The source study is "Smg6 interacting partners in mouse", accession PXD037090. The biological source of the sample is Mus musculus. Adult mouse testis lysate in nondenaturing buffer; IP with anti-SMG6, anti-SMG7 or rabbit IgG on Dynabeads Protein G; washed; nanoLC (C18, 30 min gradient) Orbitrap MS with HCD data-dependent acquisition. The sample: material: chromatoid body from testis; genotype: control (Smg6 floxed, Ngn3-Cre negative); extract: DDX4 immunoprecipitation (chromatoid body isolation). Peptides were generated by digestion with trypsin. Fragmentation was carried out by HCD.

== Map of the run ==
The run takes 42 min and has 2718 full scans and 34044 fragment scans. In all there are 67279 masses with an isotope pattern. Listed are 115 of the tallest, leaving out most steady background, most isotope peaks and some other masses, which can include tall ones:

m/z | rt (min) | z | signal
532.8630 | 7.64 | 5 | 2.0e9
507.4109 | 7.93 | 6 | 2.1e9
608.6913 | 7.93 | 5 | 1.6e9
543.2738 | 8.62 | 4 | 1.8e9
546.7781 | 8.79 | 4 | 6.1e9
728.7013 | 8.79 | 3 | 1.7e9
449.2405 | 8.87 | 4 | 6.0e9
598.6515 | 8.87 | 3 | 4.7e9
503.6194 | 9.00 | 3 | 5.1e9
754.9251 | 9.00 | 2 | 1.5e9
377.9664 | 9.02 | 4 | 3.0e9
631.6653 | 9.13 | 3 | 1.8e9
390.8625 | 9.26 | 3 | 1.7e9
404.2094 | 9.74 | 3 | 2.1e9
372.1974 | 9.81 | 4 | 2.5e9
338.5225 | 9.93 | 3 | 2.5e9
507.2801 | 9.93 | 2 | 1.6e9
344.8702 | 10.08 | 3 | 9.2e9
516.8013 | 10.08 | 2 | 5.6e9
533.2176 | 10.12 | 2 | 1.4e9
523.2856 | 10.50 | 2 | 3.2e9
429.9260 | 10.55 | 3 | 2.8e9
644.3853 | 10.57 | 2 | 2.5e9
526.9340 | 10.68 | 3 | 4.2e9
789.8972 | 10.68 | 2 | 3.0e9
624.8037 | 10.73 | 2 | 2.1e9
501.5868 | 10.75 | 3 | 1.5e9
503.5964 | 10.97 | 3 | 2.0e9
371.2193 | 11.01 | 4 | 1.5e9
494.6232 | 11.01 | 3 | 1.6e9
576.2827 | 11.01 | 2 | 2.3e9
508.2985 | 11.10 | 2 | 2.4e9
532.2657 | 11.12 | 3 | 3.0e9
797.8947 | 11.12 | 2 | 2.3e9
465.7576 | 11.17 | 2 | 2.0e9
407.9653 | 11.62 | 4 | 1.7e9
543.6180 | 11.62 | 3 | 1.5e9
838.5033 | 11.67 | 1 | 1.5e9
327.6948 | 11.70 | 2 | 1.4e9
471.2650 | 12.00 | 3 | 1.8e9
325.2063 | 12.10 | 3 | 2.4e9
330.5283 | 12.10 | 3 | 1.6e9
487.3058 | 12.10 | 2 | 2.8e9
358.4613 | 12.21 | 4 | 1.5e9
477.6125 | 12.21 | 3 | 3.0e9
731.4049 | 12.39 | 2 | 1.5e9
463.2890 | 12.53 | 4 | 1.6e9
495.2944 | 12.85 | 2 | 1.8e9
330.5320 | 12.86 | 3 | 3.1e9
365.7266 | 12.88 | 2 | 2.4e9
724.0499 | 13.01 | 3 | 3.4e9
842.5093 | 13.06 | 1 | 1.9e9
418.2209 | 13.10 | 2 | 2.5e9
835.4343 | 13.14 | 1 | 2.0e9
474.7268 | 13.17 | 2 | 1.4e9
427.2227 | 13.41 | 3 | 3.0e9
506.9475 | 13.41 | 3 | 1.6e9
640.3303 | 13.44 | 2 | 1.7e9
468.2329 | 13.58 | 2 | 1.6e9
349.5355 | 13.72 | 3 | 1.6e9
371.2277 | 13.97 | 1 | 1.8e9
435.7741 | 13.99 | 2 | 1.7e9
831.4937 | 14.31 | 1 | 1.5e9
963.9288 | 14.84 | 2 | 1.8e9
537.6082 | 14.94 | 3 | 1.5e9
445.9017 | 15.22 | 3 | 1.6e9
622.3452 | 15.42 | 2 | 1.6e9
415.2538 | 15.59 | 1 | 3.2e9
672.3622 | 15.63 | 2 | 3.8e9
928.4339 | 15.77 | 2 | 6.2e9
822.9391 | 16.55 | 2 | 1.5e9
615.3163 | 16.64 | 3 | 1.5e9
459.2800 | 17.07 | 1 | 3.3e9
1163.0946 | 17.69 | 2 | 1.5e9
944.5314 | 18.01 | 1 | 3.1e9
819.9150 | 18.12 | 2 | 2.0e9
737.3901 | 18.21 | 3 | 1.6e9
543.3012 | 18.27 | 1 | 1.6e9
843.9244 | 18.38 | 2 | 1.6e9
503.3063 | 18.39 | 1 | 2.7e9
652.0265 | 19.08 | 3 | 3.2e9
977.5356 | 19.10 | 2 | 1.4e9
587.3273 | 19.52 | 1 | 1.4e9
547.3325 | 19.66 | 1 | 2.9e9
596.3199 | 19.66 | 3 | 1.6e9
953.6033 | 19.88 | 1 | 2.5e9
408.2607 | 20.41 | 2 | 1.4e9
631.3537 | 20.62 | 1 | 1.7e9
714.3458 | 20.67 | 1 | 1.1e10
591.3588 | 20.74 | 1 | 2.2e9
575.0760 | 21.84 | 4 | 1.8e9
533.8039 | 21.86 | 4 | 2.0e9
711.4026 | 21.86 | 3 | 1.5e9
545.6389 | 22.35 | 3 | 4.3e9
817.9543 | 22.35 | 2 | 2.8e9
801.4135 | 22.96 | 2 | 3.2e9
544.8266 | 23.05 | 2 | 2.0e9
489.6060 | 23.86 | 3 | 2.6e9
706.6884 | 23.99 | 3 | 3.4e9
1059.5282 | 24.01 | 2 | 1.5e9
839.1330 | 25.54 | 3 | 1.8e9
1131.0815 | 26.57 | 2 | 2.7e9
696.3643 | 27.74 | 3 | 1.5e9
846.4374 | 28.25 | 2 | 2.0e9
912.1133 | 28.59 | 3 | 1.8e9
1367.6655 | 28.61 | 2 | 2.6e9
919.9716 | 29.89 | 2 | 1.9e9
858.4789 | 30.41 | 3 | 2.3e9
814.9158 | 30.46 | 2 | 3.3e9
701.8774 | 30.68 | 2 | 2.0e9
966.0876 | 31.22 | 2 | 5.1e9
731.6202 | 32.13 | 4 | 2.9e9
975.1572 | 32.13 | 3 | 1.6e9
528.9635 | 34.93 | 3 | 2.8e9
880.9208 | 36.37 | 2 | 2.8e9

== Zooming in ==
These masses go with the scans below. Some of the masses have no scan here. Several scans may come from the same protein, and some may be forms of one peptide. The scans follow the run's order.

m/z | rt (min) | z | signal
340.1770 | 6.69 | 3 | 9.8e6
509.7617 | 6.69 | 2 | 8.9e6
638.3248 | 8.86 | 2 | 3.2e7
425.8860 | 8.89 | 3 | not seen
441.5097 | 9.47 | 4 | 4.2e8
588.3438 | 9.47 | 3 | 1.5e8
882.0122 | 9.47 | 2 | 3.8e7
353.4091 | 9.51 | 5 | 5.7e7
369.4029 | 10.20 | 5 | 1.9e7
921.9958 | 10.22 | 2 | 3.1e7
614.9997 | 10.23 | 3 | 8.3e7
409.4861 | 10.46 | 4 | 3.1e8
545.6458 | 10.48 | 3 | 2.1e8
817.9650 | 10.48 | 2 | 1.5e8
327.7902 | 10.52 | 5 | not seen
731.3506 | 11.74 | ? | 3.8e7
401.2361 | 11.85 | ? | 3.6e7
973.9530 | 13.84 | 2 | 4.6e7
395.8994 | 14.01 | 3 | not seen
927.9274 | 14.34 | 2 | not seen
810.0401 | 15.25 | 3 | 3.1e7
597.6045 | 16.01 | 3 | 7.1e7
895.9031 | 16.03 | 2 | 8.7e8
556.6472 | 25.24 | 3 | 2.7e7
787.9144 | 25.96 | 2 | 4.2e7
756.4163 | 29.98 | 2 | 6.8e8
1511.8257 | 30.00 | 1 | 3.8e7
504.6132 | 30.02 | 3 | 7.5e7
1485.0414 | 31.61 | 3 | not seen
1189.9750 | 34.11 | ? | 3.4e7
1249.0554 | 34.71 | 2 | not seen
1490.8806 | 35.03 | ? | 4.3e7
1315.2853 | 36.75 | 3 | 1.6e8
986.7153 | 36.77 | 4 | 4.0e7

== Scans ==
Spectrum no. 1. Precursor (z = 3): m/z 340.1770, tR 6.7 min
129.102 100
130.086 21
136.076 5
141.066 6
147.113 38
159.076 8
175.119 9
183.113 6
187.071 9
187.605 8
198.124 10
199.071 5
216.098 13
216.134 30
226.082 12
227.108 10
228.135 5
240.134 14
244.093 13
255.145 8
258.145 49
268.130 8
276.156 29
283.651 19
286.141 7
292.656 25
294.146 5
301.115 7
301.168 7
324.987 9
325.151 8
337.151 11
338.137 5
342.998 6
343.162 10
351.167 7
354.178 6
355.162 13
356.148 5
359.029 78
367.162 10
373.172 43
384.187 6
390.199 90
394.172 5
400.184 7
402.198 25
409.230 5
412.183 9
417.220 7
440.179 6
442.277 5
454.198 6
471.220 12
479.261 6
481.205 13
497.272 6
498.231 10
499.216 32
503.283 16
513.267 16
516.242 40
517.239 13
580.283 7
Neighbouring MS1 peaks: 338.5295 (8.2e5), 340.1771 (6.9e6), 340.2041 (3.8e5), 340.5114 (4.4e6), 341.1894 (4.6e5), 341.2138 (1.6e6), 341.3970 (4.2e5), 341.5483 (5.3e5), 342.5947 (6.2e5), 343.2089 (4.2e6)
Interpretation: SKGENINEK (prob. 99%)
Annotated peaks: 147.113 y1+; 276.156 y2+; 390.199 y3+; 503.283 y4+; 216.134 b2+; 402.198 b4+; 516.242 b5+; 129.102 y1-H2O+; 130.086 y1-NH3+; 258.145 y2-H2O+; 373.172 y3-NH3+; 198.124 b2-H2O+; 255.145 b3-H2O+; 384.187 b4-H2O+; 498.231 b5-H2O+; 499.216 b5-NH3+; 159.076 int. GE-CO; 187.071 int. GE; 216.098 int. EN-CO; 226.082 int. EN-H2O; 228.135 int. NI; 244.093 int. EN; 301.115 int. GEN; 471.220 int. ENIN

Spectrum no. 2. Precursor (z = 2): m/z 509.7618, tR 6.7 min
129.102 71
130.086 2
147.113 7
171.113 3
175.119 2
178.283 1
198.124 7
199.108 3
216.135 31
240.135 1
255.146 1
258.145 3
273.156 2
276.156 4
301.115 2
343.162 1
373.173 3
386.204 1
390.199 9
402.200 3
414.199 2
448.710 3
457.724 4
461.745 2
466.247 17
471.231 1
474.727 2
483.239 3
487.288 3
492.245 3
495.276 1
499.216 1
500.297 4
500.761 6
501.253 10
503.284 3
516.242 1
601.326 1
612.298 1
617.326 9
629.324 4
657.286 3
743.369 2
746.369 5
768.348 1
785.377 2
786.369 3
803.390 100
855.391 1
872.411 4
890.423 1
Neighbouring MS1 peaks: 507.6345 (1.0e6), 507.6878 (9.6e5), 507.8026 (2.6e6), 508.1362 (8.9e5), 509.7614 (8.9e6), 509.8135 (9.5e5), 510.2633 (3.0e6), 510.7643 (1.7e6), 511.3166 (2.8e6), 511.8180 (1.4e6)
Same neutral mass as scan 1, in a different charge state and at about the same time. Shared peaks include scan 1's b2+, b4+, b5+, y1+, y2+, y3+ and y4+.
Interpretation: SKGENINEK (prob. 99%)
Annotated peaks: 147.113 y1+; 276.156 y2+; 390.199 y3+; 503.284 y4+; 617.326 y5+; 746.369 y6+; 803.390 y7+; 466.247 y8++; 216.135 b2+; 273.156 b3+; 402.200 b4+; 516.242 b5+; 629.324 b6+; 743.369 b7+; 872.411 b8+; 129.102 y1-H2O+; 130.086 y1-NH3+; 258.145 y2-H2O+; 373.173 y3-NH3+; 785.377 y7-H2O+; 786.369 y7-NH3+; 198.124 b2-H2O+; 199.108 b2-NH3+; 255.146 b3-H2O+; 499.216 b5-NH3+; 612.298 b6-NH3+; 855.391 b8-NH3+; 500.761 precursor-H2O++; 501.253 precursor-NH3++; 301.115 int. GEN; 414.199 int. GENI

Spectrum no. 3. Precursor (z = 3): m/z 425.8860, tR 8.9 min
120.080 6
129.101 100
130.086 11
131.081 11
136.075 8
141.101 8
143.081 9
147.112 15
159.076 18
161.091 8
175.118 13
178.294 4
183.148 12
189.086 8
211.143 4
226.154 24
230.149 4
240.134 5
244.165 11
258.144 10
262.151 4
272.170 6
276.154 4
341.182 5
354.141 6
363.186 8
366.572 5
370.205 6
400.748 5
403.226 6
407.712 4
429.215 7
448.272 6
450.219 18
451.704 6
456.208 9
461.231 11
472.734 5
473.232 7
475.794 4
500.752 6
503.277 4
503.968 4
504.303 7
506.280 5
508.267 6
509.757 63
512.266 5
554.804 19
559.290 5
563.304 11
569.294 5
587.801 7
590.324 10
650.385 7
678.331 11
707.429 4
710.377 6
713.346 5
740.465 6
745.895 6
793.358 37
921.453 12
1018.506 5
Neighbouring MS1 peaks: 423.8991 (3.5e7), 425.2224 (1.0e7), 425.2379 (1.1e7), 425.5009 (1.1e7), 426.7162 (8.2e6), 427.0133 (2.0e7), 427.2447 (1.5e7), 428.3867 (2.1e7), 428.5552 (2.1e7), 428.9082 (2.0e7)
Interpretation: TGVPKN(deam)DLSSEK (prob. 99%)
Annotated peaks: 147.112 y1+; 276.154 y2+; 363.186 y3+; 450.219 y4+; 563.304 y5+; 678.331 y6+; 793.358 y7+; 921.453 y8+; 461.231 y8++; 1018.506 y9+; 509.757 y9++; 559.290 y10++; 587.801 y11++; 159.076 b2+; 258.144 b3+; 713.346 b7+; 500.752 b10++; 129.101 y1-H2O+; 130.086 y1-NH3+; 240.134 b3-H2O+; 131.081 a2+; 230.149 a3+; 226.154 int. PK; 341.182 int. PKN(deam); 456.208 int. PKN(deam)D; 569.294 int. PKN(deam)DL

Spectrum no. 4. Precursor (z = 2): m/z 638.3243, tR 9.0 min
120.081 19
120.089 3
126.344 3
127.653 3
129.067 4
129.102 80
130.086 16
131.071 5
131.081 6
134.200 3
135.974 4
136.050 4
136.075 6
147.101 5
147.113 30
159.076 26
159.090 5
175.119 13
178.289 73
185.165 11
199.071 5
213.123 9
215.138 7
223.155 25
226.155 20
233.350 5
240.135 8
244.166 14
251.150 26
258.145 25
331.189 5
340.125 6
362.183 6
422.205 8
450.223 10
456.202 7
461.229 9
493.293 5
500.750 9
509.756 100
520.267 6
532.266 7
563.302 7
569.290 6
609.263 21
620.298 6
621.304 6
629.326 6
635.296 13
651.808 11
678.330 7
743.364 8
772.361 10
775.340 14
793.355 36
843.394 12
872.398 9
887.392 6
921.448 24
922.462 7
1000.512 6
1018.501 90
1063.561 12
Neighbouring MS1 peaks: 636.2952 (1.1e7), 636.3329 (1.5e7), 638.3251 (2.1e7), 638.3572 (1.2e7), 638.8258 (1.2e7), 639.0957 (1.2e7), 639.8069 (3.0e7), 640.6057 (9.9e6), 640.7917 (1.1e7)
Same neutral mass as scan 3, at another charge and at about the same time. Recurring here: that scan's y4+, y5+, y6+, y7+, y8+, y8++, y9+ and y9++.
Interpretation: TGVPKN(deam)DLSSEK (prob. 99%)
Annotated peaks: 147.113 y1+; 450.223 y4+; 563.302 y5+; 678.330 y6+; 793.355 y7+; 921.448 y8+; 461.229 y8++; 1018.501 y9+; 509.756 y9++; 159.076 b2+; 258.145 b3+; 500.750 b10++; 129.102 y1-H2O+; 130.086 y1-NH3+; 775.340 y7-H2O+; 240.135 b3-H2O+; 131.081 a2+; 226.155 int. PK; 569.290 int. PKN(deam)DL

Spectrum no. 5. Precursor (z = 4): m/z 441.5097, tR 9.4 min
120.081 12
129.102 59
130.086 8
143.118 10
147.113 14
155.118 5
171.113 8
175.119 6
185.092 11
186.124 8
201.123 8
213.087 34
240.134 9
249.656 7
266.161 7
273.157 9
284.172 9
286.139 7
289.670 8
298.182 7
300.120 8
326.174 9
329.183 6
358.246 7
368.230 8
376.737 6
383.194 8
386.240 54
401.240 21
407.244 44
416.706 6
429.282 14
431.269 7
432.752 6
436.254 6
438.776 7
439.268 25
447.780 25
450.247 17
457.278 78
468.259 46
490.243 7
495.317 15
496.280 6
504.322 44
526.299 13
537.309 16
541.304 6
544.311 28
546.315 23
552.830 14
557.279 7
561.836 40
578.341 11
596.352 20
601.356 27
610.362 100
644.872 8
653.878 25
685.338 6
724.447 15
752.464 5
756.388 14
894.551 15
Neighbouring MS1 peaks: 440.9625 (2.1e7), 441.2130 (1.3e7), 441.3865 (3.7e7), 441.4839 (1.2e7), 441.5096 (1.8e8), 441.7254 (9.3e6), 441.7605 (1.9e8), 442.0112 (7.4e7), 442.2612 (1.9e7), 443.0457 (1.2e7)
Interpretation: KGSLASPDLGLKKPSHK (prob. 99%)
Annotated peaks: 147.113 y1+; 284.172 y2+; 468.259 y4+; 596.352 y5+; 724.447 y6+; 894.551 y8+; 447.780 y8++; 504.322 y9++; 561.836 y10++; 610.362 y11++; 407.244 y11+++; 653.878 y12++; 436.254 y12+++; 186.124 b2+; 273.157 b3+; 386.240 b4+; 457.278 b5+; 544.311 b6+; 756.388 b8+; 129.102 y1-H2O+; 130.086 y1-NH3+; 266.161 y2-H2O+; 450.247 y4-H2O+; 578.341 y5-H2O+; 438.776 y8-H2O++; 495.317 y9-H2O++; 552.830 y10-H2O++; 601.356 y11-H2O++; 644.872 y12-H2O++; 368.230 b4-H2O+; 439.268 b5-H2O+; 526.299 b6-H2O+; 358.246 a4+; 429.282 a5+; 143.118 int. LG-CO; 171.113 int. LG; 185.092 int. SP; 201.123 int. SL; 213.087 int. PD; 286.139 int. DLG; 300.120 int. SPD; 326.174 int. PDL; 329.183 int. GSLA; 383.194 int. PDLG; 496.280 int. PDLGL

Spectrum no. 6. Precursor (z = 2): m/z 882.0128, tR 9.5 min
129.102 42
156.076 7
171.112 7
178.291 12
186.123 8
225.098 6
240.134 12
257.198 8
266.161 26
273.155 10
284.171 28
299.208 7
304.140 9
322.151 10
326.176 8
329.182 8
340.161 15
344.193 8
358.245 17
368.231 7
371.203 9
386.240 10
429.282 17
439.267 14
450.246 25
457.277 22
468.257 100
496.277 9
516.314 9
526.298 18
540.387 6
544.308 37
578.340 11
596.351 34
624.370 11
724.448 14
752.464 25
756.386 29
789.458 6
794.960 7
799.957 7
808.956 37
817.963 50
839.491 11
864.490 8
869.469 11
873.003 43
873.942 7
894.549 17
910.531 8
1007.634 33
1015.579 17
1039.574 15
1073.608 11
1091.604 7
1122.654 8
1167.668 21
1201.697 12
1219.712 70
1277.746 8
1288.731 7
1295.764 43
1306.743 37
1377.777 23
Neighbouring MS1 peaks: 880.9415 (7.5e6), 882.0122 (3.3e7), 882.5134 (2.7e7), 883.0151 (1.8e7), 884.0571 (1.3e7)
Same neutral mass as scan 5, in a different charge state and at about the same time. Shared peaks include scan 5's b5+, b6+, b8+, y2+, y4+, y5+, y6+ and y8+.
Interpretation: KGSLASPDLGLKKPSHK (prob. 99%)
Annotated peaks: 284.171 y2+; 371.203 y3+; 468.257 y4+; 596.351 y5+; 724.448 y6+; 894.549 y8+; 1007.634 y9+; 1122.654 y10+; 1219.712 y11+; 1306.743 y12+; 1377.777 y13+; 789.458 y15++; 817.963 y16++; 186.123 b2+; 273.155 b3+; 386.240 b4+; 457.277 b5+; 544.308 b6+; 756.386 b8+; 869.469 b9+; 1039.574 b11+; 1167.668 b12+; 1295.764 b13+; 808.956 b16++; 129.102 y1-H2O+; 266.161 y2-H2O+; 450.246 y4-H2O+; 578.340 y5-H2O+; 1201.697 y11-H2O+; 1288.731 y12-H2O+; 368.231 b4-H2O+; 439.267 b5-H2O+; 526.298 b6-H2O+; 1277.746 b13-H2O+; 799.957 b16-H2O++; 358.245 a4+; 429.282 a5+; 516.314 a6+; 873.003 precursor-H2O++; 171.112 int. LG; 225.098 int. SH; 257.198 int. KK; 299.208 int. GLK; 304.140 int. PSH-H2O; 322.151 int. PSH; 329.182 int. GSLA; 496.277 int. PDLGL; 624.370 int. PDLGLK

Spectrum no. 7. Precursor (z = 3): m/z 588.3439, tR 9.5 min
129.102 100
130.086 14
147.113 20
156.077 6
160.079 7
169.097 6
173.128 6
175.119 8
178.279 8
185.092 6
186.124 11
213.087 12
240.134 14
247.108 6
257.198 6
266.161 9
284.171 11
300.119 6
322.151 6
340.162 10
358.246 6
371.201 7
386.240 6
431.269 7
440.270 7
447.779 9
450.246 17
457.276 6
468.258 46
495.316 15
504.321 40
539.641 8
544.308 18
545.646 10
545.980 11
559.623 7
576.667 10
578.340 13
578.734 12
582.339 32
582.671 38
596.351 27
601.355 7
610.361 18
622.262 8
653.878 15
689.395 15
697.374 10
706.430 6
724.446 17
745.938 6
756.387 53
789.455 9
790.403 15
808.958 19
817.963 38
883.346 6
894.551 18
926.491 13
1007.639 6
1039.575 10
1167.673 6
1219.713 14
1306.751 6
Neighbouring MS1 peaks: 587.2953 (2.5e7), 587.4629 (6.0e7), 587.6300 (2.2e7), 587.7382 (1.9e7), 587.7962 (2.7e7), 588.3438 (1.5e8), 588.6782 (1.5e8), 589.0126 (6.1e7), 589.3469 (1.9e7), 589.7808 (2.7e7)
The same neutral mass as scan 5, at another charge and at about the same time. Recurring here: that scan's y4+, y5+, y6+, y8+, y8++, y9++, y11++ and y12++.
Interpretation: KGSLASPDLGLKKPSHK (prob. 99%)
Annotated peaks: 147.113 y1+; 284.171 y2+; 371.201 y3+; 468.258 y4+; 596.351 y5+; 724.446 y6+; 894.551 y8+; 447.779 y8++; 1007.639 y9+; 504.321 y9++; 1219.713 y11+; 610.361 y11++; 1306.751 y12+; 653.878 y12++; 689.395 y13++; 745.938 y14++; 789.455 y15++; 817.963 y16++; 545.646 y16+++; 186.124 b2+; 386.240 b4+; 457.276 b5+; 544.308 b6+; 756.387 b8+; 926.491 b10+; 1039.575 b11+; 1167.673 b12+; 808.958 b16++; 129.102 y1-H2O+; 130.086 y1-NH3+; 266.161 y2-H2O+; 450.246 y4-H2O+; 578.340 y5-H2O+; 706.430 y6-H2O+; 495.316 y9-H2O++; 601.355 y11-H2O++; 169.097 b2-NH3+; 358.246 a4+; 582.339 precursor-H2O+++; 582.671 precursor-NH3+++; 185.092 int. SP; 213.087 int. PD; 257.198 int. KK; 300.119 int. SPD; 322.151 int. PSH; 545.980 y16+++ M+1

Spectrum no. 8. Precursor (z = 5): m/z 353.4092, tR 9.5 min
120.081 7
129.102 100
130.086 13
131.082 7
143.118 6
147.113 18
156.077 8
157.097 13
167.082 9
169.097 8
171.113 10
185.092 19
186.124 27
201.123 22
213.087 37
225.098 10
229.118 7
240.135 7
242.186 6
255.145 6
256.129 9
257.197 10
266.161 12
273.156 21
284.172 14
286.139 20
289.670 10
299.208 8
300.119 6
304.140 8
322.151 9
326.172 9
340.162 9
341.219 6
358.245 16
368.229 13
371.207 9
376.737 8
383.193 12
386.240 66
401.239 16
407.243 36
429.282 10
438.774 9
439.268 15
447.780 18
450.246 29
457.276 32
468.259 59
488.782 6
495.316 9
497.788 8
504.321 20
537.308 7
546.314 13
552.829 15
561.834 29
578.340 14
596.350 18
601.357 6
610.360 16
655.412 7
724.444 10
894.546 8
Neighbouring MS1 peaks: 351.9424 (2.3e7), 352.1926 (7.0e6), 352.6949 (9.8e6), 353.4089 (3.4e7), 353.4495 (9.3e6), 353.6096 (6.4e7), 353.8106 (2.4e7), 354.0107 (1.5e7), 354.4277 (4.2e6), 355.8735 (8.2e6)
Same neutral mass as scan 5, at another charge and at about the same time. The peaks in common include scan 5's y5+, y6+, y8+, y8++, y9++, y10++, y11++ and y11+++.
Interpretation: KGSLASPDLGLKKPSHK (prob. 99%)
Annotated peaks: 147.113 y1+; 284.172 y2+; 371.207 y3+; 468.259 y4+; 596.350 y5+; 724.444 y6+; 894.546 y8+; 447.780 y8++; 504.321 y9++; 561.834 y10++; 610.360 y11++; 407.243 y11+++; 186.124 b2+; 273.156 b3+; 386.240 b4+; 457.276 b5+; 129.102 y1-H2O+; 130.086 y1-NH3+; 266.161 y2-H2O+; 450.246 y4-H2O+; 578.340 y5-H2O+; 438.774 y8-H2O++; 495.316 y9-H2O++; 552.829 y10-H2O++; 601.357 y11-H2O++; 169.097 b2-NH3+; 255.145 b3-H2O+; 256.129 b3-NH3+; 368.229 b4-H2O+; 439.268 b5-H2O+; 358.245 a4+; 429.282 a5+; 143.118 int. LG-CO; 157.097 int. SP-CO; 167.082 int. SP-H2O; 171.113 int. LG; 185.092 int. SP; 201.123 int. SL; 213.087 int. PD; 225.098 int. SH; 229.118 int. DL; 242.186 int. LK; 257.197 int. KK; 286.139 int. DLG; 299.208 int. GLK; 300.119 int. SPD; 304.140 int. PSH-H2O; 322.151 int. PSH; 326.172 int. PDL; 383.193 int. PDLG

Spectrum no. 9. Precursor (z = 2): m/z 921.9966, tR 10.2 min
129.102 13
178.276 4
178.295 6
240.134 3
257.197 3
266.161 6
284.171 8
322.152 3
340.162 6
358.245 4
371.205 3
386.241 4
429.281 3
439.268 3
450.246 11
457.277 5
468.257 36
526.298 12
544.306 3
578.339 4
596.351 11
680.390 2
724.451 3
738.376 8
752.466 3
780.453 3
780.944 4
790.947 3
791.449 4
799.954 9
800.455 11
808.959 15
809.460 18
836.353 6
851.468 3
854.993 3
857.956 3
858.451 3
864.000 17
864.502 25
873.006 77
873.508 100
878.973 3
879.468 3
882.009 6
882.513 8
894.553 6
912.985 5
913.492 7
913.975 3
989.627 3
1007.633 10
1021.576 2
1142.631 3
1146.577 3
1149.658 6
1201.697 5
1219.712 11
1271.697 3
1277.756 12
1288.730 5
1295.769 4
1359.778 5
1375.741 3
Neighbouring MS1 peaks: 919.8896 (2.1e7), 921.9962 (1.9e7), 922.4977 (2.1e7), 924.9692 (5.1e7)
Against scan 6, the neutral mass is about 79.97 Da heavier. The peaks in common include scan 6's y2+, y3+, y4+, y5+, y6+, y8+, y9+ and y11+. Shifted by that mass, divided by the ion's charge: that scan's b8+ to 836.353, b13+ to 1375.741, y16++ to 857.956.
Interpretation: KGSLAS(ph)PDLGLKKPSHK (prob. 98%)
Annotated peaks: 284.171 y2+; 371.205 y3+; 468.257 y4+; 596.351 y5+; 724.451 y6+; 894.553 y8+; 1007.633 y9+; 1219.712 y11+; 857.956 y16++; 386.241 b4+; 457.277 b5+; 836.353 b8+; 1375.741 b13+; 129.102 y1-H2O+; 266.161 y2-H2O+; 450.246 y4-H2O+; 578.339 y5-H2O+; 989.627 y9-H2O+; 1201.697 y11-H2O+; 1288.730 y12-H3PO4+; 1359.778 y13-H3PO4+; 680.390 y13-H3PO4++; 780.453 y15-H3PO4++; 808.959 y16-H3PO4++; 439.268 b5-H2O+; 526.298 b6-H3PO4+; 738.376 b8-H3PO4+; 851.468 b9-H3PO4+; 1021.576 b11-H3PO4+; 1149.658 b12-H3PO4+; 1277.756 b13-H3PO4+; 799.954 b16-H3PO4++; 358.245 a4+; 429.281 a5+; 873.006 precursor-H3PO4++; 912.985 precursor-H2O++; 913.492 precursor-NH3++; 257.197 int. KK; 322.152 int. PSH; 800.455 b16-H3PO4++ M+1; 809.460 y16-H3PO4++ M+1; 858.451 y16++ M+1; 873.508 precursor-H3PO4++ M+1

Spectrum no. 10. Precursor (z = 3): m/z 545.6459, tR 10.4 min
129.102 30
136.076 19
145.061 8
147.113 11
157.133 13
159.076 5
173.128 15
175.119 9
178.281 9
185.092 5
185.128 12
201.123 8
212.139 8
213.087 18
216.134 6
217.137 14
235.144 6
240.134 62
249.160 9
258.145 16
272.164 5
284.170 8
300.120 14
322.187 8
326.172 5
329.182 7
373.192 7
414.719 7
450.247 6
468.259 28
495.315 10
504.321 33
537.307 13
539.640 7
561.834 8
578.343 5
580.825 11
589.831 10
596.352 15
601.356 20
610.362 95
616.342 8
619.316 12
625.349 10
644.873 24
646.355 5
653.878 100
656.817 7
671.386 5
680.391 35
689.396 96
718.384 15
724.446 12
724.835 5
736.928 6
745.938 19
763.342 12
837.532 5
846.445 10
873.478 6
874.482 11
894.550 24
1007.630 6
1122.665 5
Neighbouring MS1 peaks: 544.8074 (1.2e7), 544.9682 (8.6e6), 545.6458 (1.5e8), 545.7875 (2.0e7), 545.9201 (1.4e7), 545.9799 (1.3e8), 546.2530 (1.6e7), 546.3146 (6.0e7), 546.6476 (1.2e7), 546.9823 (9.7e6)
Relative to scan 8, the neutral mass is about 128.09 Da lighter. The peaks in common include scan 8's y2+, y4+, y5+, y6+, y8+, y9++, y10++ and y11++. Moved by the same mass: that scan's b3+ to 145.061 (b2+ here), b4+ to 258.145 (b3+ here), b5+ to 329.182 (b4+ here).
Interpretation: GSLASPDLGLKKPSHK (prob. 99%)
Annotated peaks: 147.113 y1+; 284.170 y2+; 468.259 y4+; 596.352 y5+; 724.446 y6+; 837.532 y7+; 894.550 y8+; 1007.630 y9+; 504.321 y9++; 1122.665 y10+; 561.834 y10++; 610.362 y11++; 653.878 y12++; 689.396 y13++; 745.938 y14++; 145.061 b2+; 258.145 b3+; 329.182 b4+; 129.102 y1-H2O+; 450.247 y4-H2O+; 578.343 y5-H2O+; 495.315 y9-H2O++; 601.356 y11-H2O++; 644.873 y12-H2O++; 680.391 y13-H2O++; 736.928 y14-H2O++; 240.134 b3-H2O+; 539.640 precursor-H2O+++; 157.133 int. LA-CO; 159.076 int. AS; 173.128 int. SL-CO; 185.092 int. SP; 185.128 int. LA; 201.123 int. SL; 213.087 int. PD; 300.120 int. SPD; 326.172 int. PDL

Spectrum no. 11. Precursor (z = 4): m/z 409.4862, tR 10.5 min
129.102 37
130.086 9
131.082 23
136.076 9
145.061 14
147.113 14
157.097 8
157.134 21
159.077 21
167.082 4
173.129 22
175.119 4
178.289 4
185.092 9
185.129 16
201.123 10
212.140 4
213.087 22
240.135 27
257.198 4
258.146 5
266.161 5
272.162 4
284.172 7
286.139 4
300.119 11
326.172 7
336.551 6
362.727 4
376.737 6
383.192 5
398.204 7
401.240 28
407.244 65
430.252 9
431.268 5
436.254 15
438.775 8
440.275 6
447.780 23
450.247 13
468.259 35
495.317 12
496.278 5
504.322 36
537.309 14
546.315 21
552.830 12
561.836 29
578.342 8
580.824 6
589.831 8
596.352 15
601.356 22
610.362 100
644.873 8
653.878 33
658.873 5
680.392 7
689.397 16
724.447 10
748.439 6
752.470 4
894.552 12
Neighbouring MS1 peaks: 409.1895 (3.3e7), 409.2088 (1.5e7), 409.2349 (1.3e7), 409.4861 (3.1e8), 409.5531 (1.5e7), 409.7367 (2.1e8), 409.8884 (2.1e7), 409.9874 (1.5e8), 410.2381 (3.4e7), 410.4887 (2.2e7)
Same neutral mass as scan 10, at another charge and at about the same time. The peaks in common include scan 10's y5+, y6+, y8+, y9++, y10++, y11++, y12++ and y13++.
Interpretation: GSLASPDLGLKKPSHK (prob. 99%)
Annotated peaks: 147.113 y1+; 284.172 y2+; 468.259 y4+; 596.352 y5+; 724.447 y6+; 362.727 y6++; 894.552 y8+; 447.780 y8++; 504.322 y9++; 336.551 y9+++; 561.836 y10++; 610.362 y11++; 407.244 y11+++; 653.878 y12++; 436.254 y12+++; 689.397 y13++; 145.061 b2+; 258.146 b3+; 129.102 y1-H2O+; 130.086 y1-NH3+; 266.161 y2-H2O+; 450.247 y4-H2O+; 578.342 y5-H2O+; 438.775 y8-H2O++; 495.317 y9-H2O++; 552.830 y10-H2O++; 601.356 y11-H2O++; 644.873 y12-H2O++; 680.392 y13-H2O++; 240.135 b3-H2O+; 398.204 b5-H2O+; 131.082 int. AS-CO; 157.097 int. SP-CO; 157.134 int. LA-CO; 159.077 int. AS; 167.082 int. SP-H2O; 173.129 int. SL-CO; 185.092 int. SP; 185.129 int. LA; 201.123 int. SL; 213.087 int. PD; 257.198 int. KK; 272.162 int. SLA; 286.139 int. DLG; 300.119 int. SPD; 326.172 int. PDL; 383.192 int. PDLG; 496.278 int. PDLGL

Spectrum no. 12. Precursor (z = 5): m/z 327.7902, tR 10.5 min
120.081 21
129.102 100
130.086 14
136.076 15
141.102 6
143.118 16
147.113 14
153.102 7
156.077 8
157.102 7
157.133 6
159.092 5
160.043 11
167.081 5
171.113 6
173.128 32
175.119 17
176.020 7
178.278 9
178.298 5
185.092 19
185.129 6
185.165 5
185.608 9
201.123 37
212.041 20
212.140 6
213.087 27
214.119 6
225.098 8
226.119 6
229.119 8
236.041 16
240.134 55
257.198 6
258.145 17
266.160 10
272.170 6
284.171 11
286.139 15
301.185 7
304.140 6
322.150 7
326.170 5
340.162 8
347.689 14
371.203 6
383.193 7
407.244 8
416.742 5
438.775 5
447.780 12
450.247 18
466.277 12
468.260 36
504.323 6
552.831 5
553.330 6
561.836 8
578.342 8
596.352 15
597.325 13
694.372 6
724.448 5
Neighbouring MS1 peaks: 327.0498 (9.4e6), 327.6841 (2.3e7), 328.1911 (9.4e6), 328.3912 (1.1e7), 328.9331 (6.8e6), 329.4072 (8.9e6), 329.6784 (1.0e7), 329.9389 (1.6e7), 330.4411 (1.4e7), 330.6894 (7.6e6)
Same neutral mass as scan 11, in a different charge state and at about the same time. The peaks in common include scan 11's y2+, y4+, y5+, y6+, y8++, y9++, y10++ and y11+++.
Interpretation: GSLASPDLGLKKPSHK (prob. 99%)
Annotated peaks: 147.113 y1+; 284.171 y2+; 371.203 y3+; 468.260 y4+; 596.352 y5+; 724.448 y6+; 447.780 y8++; 504.323 y9++; 561.836 y10++; 407.244 y11+++; 258.145 b3+; 129.102 y1-H2O+; 130.086 y1-NH3+; 266.160 y2-H2O+; 450.247 y4-H2O+; 226.119 y4-NH3++; 578.342 y5-H2O+; 438.775 y8-H2O++; 552.831 y10-H2O++; 240.134 b3-H2O+; 286.139 int. DLG; 304.140 int. PSH-H2O; 322.150 int. PSH; 326.170 int. PDL; 383.193 int. PDLG; 553.330 y10-H2O++ M+1

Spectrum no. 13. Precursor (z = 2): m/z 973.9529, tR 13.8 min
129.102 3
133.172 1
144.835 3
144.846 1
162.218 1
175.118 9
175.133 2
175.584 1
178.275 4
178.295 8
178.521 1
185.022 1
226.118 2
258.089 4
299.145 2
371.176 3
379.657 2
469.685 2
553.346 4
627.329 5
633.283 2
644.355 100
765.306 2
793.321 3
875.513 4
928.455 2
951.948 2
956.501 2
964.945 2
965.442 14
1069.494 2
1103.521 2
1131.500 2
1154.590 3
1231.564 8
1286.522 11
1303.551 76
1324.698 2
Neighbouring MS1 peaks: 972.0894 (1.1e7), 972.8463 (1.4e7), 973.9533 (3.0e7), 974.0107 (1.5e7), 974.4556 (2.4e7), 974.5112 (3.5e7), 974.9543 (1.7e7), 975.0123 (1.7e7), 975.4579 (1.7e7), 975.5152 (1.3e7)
Interpretation: RSC(cam)TQC(cam)PQIGDPC(cam)IVR (prob. 90%)
Annotated peaks: 175.118 y1+; 644.355 y5+; 1154.590 y10+; 633.283 b5+; 1131.500 b9+; 1303.551 b11+; 627.329 y5-NH3+; 1286.522 b11-NH3+; 964.945 precursor-H2O++; 965.442 precursor-NH3++; 226.118 int. PQ; 258.089 int. C(cam)P; 371.176 int. PC(cam)I

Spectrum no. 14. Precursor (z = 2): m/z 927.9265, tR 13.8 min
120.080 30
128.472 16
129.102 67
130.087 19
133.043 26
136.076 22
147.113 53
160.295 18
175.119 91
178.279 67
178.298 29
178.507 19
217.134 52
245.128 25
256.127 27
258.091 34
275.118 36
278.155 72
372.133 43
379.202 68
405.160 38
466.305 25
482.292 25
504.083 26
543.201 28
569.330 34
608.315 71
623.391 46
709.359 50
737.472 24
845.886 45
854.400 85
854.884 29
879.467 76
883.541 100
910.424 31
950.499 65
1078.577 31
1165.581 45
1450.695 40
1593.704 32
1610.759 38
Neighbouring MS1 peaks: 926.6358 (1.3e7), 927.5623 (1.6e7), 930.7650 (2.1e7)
Interpretation: FPC(cam)NGNSQAGLTTQTMK (prob. 99%)
Annotated peaks: 147.113 y1+; 278.155 y2+; 379.202 y3+; 608.315 y5+; 709.359 y6+; 879.467 y8+; 950.499 y9+; 1078.577 y10+; 1165.581 y11+; 1450.695 y14+; 854.400 y16++; 245.128 b2+; 405.160 b3+; 129.102 y1-H2O+; 130.087 y1-NH3+; 1593.704 y15-NH3+; 845.886 y16-NH3++; 217.134 a2+; 258.091 int. PC(cam); 372.133 int. PC(cam)N; 543.201 int. PC(cam)NGN; 120.080 immonium F; 133.043 immonium C(cam)

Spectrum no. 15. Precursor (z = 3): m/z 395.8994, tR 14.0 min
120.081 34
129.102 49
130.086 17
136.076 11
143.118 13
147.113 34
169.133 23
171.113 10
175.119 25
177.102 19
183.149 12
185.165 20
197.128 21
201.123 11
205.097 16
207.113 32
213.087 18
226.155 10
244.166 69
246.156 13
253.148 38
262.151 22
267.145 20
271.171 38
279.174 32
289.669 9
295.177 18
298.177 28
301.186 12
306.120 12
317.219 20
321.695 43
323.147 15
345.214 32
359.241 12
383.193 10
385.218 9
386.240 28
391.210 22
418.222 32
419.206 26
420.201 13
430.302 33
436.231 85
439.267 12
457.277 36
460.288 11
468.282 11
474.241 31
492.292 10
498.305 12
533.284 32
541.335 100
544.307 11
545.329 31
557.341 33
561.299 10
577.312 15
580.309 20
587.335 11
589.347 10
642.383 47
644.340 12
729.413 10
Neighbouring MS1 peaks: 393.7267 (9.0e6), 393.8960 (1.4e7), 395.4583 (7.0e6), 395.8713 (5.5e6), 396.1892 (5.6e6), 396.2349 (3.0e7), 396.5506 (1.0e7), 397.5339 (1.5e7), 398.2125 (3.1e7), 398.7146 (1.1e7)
Compared with scan 8, the neutral mass is about 577.33 Da lighter. Recurring here: that scan's b4+, b5+ and y1+. Shifted by that mass, divided by the ion's charge: that scan's y8+ to 317.219 (y3+ here), y11++ to 321.695 (y6++ here).
Interpretation: KGSLASPDLGLK (prob. 99%)
Annotated peaks: 147.113 y1+; 317.219 y3+; 430.302 y4+; 545.329 y5+; 642.383 y6+; 321.695 y6++; 729.413 y7+; 386.240 b4+; 457.277 b5+; 544.307 b6+; 129.102 y1-H2O+; 130.086 y1-NH3+; 439.267 b5-H2O+; 383.193 int. PDLG

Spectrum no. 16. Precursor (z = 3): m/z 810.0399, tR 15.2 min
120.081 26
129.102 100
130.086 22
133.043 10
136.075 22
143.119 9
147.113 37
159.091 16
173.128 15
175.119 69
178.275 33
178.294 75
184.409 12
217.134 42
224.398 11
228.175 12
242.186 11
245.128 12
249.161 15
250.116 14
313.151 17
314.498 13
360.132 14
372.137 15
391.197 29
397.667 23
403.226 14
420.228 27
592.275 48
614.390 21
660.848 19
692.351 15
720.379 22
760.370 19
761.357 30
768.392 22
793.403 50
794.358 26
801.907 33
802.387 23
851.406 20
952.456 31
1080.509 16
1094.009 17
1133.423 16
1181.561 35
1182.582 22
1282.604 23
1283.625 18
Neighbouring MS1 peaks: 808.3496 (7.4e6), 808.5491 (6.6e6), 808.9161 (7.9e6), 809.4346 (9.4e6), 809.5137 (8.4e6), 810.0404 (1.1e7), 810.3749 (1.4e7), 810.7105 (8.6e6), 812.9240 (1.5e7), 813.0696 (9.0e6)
Relative to scan 14, this peptide measures about 573.26 Da heavier. Shared peaks include that scan's b2+ and y1+. Shifted by that mass: scan 14's y2+ to 851.406 (y7+ here), y3+ to 952.456 (y8+ here), y5+ to 1181.561 (y10+ here), y6+ to 1282.604 (y11+ here).
Interpretation: FPC(cam)NGNSQAGLTTQTMKGDC(cam)LK (prob. 90%)
Annotated peaks: 147.113 y1+; 420.228 y3+; 592.275 y5+; 720.379 y6+; 851.406 y7+; 952.456 y8+; 1080.509 y9+; 1181.561 y10+; 1282.604 y11+; 245.128 b2+; 129.102 y1-H2O+; 130.086 y1-NH3+; 242.186 y2-H2O+; 217.134 a2+; 120.081 immonium F; 133.043 immonium C(cam)

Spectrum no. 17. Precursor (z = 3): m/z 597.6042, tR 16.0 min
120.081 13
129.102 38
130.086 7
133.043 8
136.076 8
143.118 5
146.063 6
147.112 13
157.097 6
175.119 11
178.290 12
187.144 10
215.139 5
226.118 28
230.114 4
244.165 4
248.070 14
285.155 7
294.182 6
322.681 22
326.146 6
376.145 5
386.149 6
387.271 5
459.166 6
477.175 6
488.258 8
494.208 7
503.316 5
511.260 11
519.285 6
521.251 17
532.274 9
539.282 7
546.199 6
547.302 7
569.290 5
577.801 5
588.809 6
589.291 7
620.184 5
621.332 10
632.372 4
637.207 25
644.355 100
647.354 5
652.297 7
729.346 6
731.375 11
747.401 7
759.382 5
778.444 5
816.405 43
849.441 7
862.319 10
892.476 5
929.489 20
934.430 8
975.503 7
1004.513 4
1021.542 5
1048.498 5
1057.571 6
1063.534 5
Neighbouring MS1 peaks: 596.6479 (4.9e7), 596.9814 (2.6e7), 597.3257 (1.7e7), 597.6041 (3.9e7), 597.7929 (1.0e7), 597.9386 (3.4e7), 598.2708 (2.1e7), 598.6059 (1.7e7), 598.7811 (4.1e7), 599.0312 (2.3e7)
Relative to scan 13, the neutral mass is about 156.10 Da lighter. Shared peaks include that scan's y1+ and y5+. Moved by the same mass: that scan's b5+ to 477.175 (b4+ here).
Interpretation: SC(cam)TQC(cam)PQIGDPC(cam)IVR (prob. 99%)
Annotated peaks: 175.119 y1+; 387.271 y3+; 547.302 y4+; 644.355 y5+; 322.681 y5++; 759.382 y6+; 816.405 y7+; 929.489 y8+; 577.801 y10++; 248.070 b2+; 477.175 b4+; 637.207 b5+; 862.319 b7+; 569.290 y10-NH3++; 459.166 b4-H2O+; 620.184 b5-NH3+; 226.118 int. PQ; 230.114 int. TQ; 386.149 int. QC(cam)P; 133.043 immonium C(cam)

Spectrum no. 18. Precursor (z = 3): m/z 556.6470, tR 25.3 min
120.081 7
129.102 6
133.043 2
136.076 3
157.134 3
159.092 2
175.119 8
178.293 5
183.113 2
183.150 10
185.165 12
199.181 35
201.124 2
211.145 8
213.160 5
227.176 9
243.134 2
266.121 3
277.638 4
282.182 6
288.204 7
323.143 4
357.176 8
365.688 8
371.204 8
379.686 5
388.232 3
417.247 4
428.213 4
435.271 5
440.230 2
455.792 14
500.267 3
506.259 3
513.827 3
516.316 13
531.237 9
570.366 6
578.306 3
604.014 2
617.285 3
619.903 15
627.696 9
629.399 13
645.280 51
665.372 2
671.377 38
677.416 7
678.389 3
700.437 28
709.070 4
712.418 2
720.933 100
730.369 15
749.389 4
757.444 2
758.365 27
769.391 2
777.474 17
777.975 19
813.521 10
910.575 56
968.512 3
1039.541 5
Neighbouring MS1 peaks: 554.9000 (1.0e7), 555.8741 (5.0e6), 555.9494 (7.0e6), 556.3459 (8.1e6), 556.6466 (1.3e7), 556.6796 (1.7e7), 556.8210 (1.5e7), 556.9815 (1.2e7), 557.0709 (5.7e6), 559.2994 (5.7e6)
Interpretation: RDVC(cam)NIPLAIVELR (prob. 99%)
Annotated peaks: 175.119 y1+; 288.204 y2+; 417.247 y3+; 516.316 y4+; 629.399 y5+; 700.437 y6+; 813.521 y7+; 910.575 y8+; 455.792 y8++; 371.204 b3+; 531.237 b4+; 266.121 b4++; 645.280 b5+; 323.143 b5++; 758.365 b6+; 379.686 b6++; 428.213 b7++; 1039.541 b9+; 617.285 a5+; 730.369 a6+; 282.182 int. PLA; 133.043 immonium C(cam)

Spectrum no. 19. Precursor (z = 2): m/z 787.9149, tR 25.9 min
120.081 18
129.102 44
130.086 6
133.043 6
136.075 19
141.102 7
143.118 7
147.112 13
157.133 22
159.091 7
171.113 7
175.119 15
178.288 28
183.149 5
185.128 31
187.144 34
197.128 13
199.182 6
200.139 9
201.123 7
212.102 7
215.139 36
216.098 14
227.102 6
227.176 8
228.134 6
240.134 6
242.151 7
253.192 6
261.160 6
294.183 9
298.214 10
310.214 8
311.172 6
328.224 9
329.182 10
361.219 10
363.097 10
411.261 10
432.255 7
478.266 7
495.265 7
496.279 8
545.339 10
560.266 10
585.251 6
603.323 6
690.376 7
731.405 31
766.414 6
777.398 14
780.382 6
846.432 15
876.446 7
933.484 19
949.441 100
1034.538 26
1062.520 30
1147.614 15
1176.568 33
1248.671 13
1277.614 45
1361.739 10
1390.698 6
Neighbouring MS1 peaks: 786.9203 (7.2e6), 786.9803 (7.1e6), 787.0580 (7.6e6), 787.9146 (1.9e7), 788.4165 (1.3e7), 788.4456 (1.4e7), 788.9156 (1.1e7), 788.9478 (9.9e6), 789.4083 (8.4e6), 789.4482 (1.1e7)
Interpretation: ALITNICDGELASVR (prob. 99%)
Annotated peaks: 175.119 y1+; 361.219 y3+; 432.255 y4+; 545.339 y5+; 731.405 y7+; 846.432 y8+; 949.441 y9+; 1062.520 y10+; 1176.568 y11+; 1277.614 y12+; 1390.698 y13+; 185.128 b2+; 298.214 b3+; 496.279 b5-NH3+; 157.133 a2+; 310.214 int. LIT-H2O; 311.172 int. ITN-H2O; 328.224 int. LIT; 329.182 int. ITN

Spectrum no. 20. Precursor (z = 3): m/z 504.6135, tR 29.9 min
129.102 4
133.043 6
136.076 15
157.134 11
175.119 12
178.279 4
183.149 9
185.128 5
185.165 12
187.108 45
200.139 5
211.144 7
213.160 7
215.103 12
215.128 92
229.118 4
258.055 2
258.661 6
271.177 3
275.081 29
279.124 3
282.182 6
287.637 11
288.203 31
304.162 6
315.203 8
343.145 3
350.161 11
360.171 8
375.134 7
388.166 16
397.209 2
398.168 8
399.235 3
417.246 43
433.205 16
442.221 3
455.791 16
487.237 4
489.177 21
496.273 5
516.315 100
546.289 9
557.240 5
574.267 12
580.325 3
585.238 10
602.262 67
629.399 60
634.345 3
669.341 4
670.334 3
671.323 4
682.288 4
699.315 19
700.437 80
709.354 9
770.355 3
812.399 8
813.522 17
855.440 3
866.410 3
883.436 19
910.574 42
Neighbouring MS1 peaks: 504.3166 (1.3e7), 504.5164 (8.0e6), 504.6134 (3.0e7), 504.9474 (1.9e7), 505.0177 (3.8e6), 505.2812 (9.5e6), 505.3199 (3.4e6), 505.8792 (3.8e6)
Relative to scan 18, the neutral mass is about 156.10 Da lighter. Shared peaks include that scan's y2+, y3+, y4+, y5+, y6+, y7+, y8+ and y8++. Moved by the same mass: scan 18's b3+ to 215.103 (b2+ here), b4+ to 375.134 (b3+ here), b5+ to 489.177 (b4+ here), b6+ to 602.262 (b5+ here), b9+ to 883.436 (b8+ here).
Interpretation: DVC(cam)NIPLAIVELR (prob. 99%)
Annotated peaks: 175.119 y1+; 288.203 y2+; 417.246 y3+; 516.315 y4+; 258.661 y4++; 629.399 y5+; 315.203 y5++; 700.437 y6+; 813.522 y7+; 910.574 y8+; 455.791 y8++; 215.103 b2+; 375.134 b3+; 489.177 b4+; 602.262 b5+; 699.315 b6+; 812.399 b7+; 883.436 b8+; 271.177 y2-NH3+; 399.235 y3-H2O+; 585.238 b5-NH3+; 682.288 b6-NH3+; 866.410 b8-NH3+; 187.108 a2+; 574.267 a5+; 671.323 a6+; 855.440 a8+; 157.134 int. LA-CO; 183.149 int. IP-CO; 185.128 int. LA; 185.165 int. IV-CO; 211.144 int. IP; 213.160 int. IV; 229.118 int. VE; 275.081 int. C(cam)N; 282.182 int. PLA; 388.166 int. C(cam)NI; 487.237 int. VC(cam)NI; 133.043 immonium C(cam)

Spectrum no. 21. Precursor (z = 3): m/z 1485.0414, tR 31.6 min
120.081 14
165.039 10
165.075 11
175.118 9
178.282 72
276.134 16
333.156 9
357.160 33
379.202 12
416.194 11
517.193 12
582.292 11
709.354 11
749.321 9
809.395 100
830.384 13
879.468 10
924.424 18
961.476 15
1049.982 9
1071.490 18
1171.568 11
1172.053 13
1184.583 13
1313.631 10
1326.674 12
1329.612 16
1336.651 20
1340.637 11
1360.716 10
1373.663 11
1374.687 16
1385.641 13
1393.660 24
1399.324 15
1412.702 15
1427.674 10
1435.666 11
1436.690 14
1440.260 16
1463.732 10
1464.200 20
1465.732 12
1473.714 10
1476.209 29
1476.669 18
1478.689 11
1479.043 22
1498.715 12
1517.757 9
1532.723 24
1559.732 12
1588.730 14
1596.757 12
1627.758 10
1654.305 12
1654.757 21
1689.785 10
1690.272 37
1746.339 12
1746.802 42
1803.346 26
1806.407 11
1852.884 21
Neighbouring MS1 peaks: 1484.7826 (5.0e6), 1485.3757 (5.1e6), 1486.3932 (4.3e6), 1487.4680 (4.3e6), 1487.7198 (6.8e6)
Interpretation: FQGTWEVILADEHGVIAEDMISRFPC(cam)N(deam)GNSQAGLTTQTMK (prob. 40%)
Annotated peaks: 379.202 y3+; 709.354 y6+; 879.468 y8+; 1336.651 y13+; 1049.982 y19++; 1172.053 y21++; 1329.612 y24++; 1435.666 y26++; 1464.200 y27++; 1532.723 y28++; 1654.757 y30++; 1690.272 y31++; 1746.802 y32++; 1803.346 y33++; 1852.884 y34++; 276.134 b2+; 333.156 b3+; 749.321 b6+; 961.476 b8+; 1588.730 y29-NH3++; 416.194 b4-H2O+; 830.384 b7-H2O+; 1412.702 b25-H2O++; 1479.043 precursor-H2O+++; 120.081 immonium F

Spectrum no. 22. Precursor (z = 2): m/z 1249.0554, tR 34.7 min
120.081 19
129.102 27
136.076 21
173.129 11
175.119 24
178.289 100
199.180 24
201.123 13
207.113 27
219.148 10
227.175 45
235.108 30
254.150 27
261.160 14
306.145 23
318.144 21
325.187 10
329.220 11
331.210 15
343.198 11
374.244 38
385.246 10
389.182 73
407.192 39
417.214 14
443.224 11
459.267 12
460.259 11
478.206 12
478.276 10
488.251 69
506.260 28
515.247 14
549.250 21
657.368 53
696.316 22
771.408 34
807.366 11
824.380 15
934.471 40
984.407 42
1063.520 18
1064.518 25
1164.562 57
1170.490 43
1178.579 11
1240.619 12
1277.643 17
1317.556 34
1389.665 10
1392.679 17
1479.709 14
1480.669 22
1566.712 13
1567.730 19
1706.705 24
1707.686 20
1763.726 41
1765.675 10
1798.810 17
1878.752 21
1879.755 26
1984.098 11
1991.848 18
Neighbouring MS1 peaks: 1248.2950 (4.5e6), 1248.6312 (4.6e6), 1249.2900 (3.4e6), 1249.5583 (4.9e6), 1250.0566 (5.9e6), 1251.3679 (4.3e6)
Interpretation: AYATVIDGPEYFWC(cam)QFADSEK (prob. 99%)
Annotated peaks: 478.206 y4+; 549.250 y5+; 696.316 y6+; 824.380 y7+; 984.407 y8+; 1170.490 y9+; 1317.556 y10+; 1706.705 y13+; 1763.726 y14+; 1878.752 y15+; 1991.848 y16+; 235.108 b2+; 306.145 b3+; 407.192 b4+; 506.260 b5+; 129.102 y1-H2O+; 807.366 y7-NH3+; 389.182 b4-H2O+; 488.251 b5-H2O+; 207.113 a2+; 173.129 int. TV-CO; 201.123 int. TV; 385.246 int. ATVI; 120.081 immonium F; 136.076 immonium Y; 1879.755 y15+ M+1
Apparently also in the isolation window: ILFVGPC(cam)ESGKTVLANFLTESSDITEYNPTQGVR [z=3] - 175.119 y1+; 227.175 b2+; 331.210 y3+; 374.244 b3+; 459.267 y4+; 657.368 y6+; 771.408 y7+; 934.471 y8+; 1063.520 y9+; 1164.562 y10+; 1277.643 y11+; 1392.679 y12+; 1479.709 y13+

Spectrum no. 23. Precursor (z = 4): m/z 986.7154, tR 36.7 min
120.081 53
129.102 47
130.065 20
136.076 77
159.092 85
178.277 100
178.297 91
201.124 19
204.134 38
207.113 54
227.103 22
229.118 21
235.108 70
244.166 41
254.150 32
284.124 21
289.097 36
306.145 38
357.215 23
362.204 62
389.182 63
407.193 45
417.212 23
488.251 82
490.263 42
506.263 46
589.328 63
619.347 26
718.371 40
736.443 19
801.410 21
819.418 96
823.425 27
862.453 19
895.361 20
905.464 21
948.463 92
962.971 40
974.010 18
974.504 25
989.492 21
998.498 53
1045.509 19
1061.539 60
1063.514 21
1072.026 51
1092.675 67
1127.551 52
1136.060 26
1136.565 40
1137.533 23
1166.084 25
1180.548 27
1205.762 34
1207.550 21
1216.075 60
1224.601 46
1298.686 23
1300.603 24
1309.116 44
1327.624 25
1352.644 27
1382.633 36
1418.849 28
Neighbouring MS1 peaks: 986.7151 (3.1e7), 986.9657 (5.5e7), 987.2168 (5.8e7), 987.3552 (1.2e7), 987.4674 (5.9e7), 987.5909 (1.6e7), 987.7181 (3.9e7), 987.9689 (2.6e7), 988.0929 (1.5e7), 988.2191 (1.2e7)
Against scan 22, this peptide measures about 1446.74 Da heavier. Shared peaks include that scan's b2+, b3+, b4+ and b5+.
Interpretation: AYATVIDGPEYFWC(cam)QFADSEKLQYLETEVQSAGK (prob. 99%)
Annotated peaks: 204.134 y2+; 362.204 y4+; 490.263 y5+; 589.328 y6+; 718.371 y7+; 819.418 y8+; 948.463 y9+; 1061.539 y10+; 1224.601 y11+; 1352.644 y12+; 905.464 y16++; 962.971 y17++; 998.498 y18++; 1072.026 y19++; 1136.060 y20++; 1216.075 y21++; 1309.116 y22++; 1382.633 y23++; 235.108 b2+; 306.145 b3+; 407.193 b4+; 506.263 b5+; 619.347 b6+; 1180.548 b11+; 1327.624 b12+; 129.102 y1-H2O+; 801.410 y8-H2O+; 989.492 y18-H2O++; 1063.514 y19-NH3++; 1127.551 y20-NH3++; 1207.550 y21-NH3++; 1300.603 y22-NH3++; 389.182 b4-H2O+; 488.251 b5-H2O+; 207.113 a2+; 201.124 int. TV; 227.103 int. PE; 229.118 int. ID; 284.124 int. GPE; 289.097 int. C(cam)Q; 120.081 immonium F; 136.076 immonium Y; 159.092 immonium W; 1136.565 y20++ M+1

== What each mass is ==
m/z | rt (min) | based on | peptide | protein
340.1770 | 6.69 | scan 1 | SKGENINEK | Tdrd6
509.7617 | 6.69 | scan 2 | SKGENINEK | Tdrd6
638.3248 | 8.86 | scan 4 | TGVPKN(deam)DLSSEK | Tdrd6
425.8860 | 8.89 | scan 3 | TGVPKN(deam)DLSSEK | Tdrd6
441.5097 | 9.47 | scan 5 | KGSLASPDLGLKKPSHK | Tdrd6
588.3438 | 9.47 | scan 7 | KGSLASPDLGLKKPSHK | Tdrd6
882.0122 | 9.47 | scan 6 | KGSLASPDLGLKKPSHK | Tdrd6
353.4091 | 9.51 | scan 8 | KGSLASPDLGLKKPSHK | Tdrd6
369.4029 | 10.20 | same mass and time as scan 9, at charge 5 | KGSLAS(ph)PDLGLKKPSHK | Tdrd6
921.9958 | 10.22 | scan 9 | KGSLAS(ph)PDLGLKKPSHK | Tdrd6
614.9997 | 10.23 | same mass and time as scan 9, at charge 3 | KGSLAS(ph)PDLGLKKPSHK | Tdrd6
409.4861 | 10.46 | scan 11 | GSLASPDLGLKKPSHK | Tdrd6
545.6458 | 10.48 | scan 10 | GSLASPDLGLKKPSHK | Tdrd6
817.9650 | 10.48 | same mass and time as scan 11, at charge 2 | GSLASPDLGLKKPSHK | Tdrd6
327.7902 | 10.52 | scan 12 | GSLASPDLGLKKPSHK | Tdrd6
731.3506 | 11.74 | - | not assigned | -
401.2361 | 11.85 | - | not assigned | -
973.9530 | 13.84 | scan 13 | RSC(cam)TQC(cam)PQIGDPC(cam)IVR | Tdrd6
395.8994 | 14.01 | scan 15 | KGSLASPDLGLK | Tdrd6
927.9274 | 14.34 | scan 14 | FPC(cam)NGNSQAGLTTQTMK | Tdrd6
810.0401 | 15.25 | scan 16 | FPC(cam)NGNSQAGLTTQTMKGDC(cam)LK | Tdrd6
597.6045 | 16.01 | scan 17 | SC(cam)TQC(cam)PQIGDPC(cam)IVR | Tdrd6
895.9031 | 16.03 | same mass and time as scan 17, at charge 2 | SC(cam)TQC(cam)PQIGDPC(cam)IVR | Tdrd6
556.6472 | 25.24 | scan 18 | RDVC(cam)NIPLAIVELR | Tdrd6
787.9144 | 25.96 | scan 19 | ALITNICDGELASVR | Tdrd6
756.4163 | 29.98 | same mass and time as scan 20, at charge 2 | DVC(cam)NIPLAIVELR | Tdrd6
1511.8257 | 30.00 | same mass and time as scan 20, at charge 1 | DVC(cam)NIPLAIVELR | Tdrd6
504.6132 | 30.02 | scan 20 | DVC(cam)NIPLAIVELR | Tdrd6
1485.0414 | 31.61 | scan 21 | FQGTWEVILADEHGVIAEDMISRFPC(cam)N(deam)GNSQAGLTTQTMK (only a guess) | Tdrd6, if the peptide is right
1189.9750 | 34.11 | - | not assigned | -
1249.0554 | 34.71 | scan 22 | AYATVIDGPEYFWC(cam)QFADSEK | Tdrd6
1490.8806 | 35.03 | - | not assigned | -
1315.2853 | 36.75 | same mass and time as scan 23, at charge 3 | AYATVIDGPEYFWC(cam)QFADSEKLQYLETEVQSAGK | Tdrd6
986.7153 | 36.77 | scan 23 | AYATVIDGPEYFWC(cam)QFADSEKLQYLETEVQSAGK | Tdrd6

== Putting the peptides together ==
- Scans 1, 2, 3, 4, 5, 6, 7, 8, 9, 10, 11, 12, 13, 14, 15, 16, 17, 18, 19, 20, 22 and 23: 14 peptides of Tudor domain-containing protein 6 (Tdrd6, P61407). These scans cover residues 1480-1501, 1526-1559, 1565-1580, 1590-1604, 1675-1697, 1704-1715 and 1721-1737 of its 2134 residues. Scan 21 may belong here too.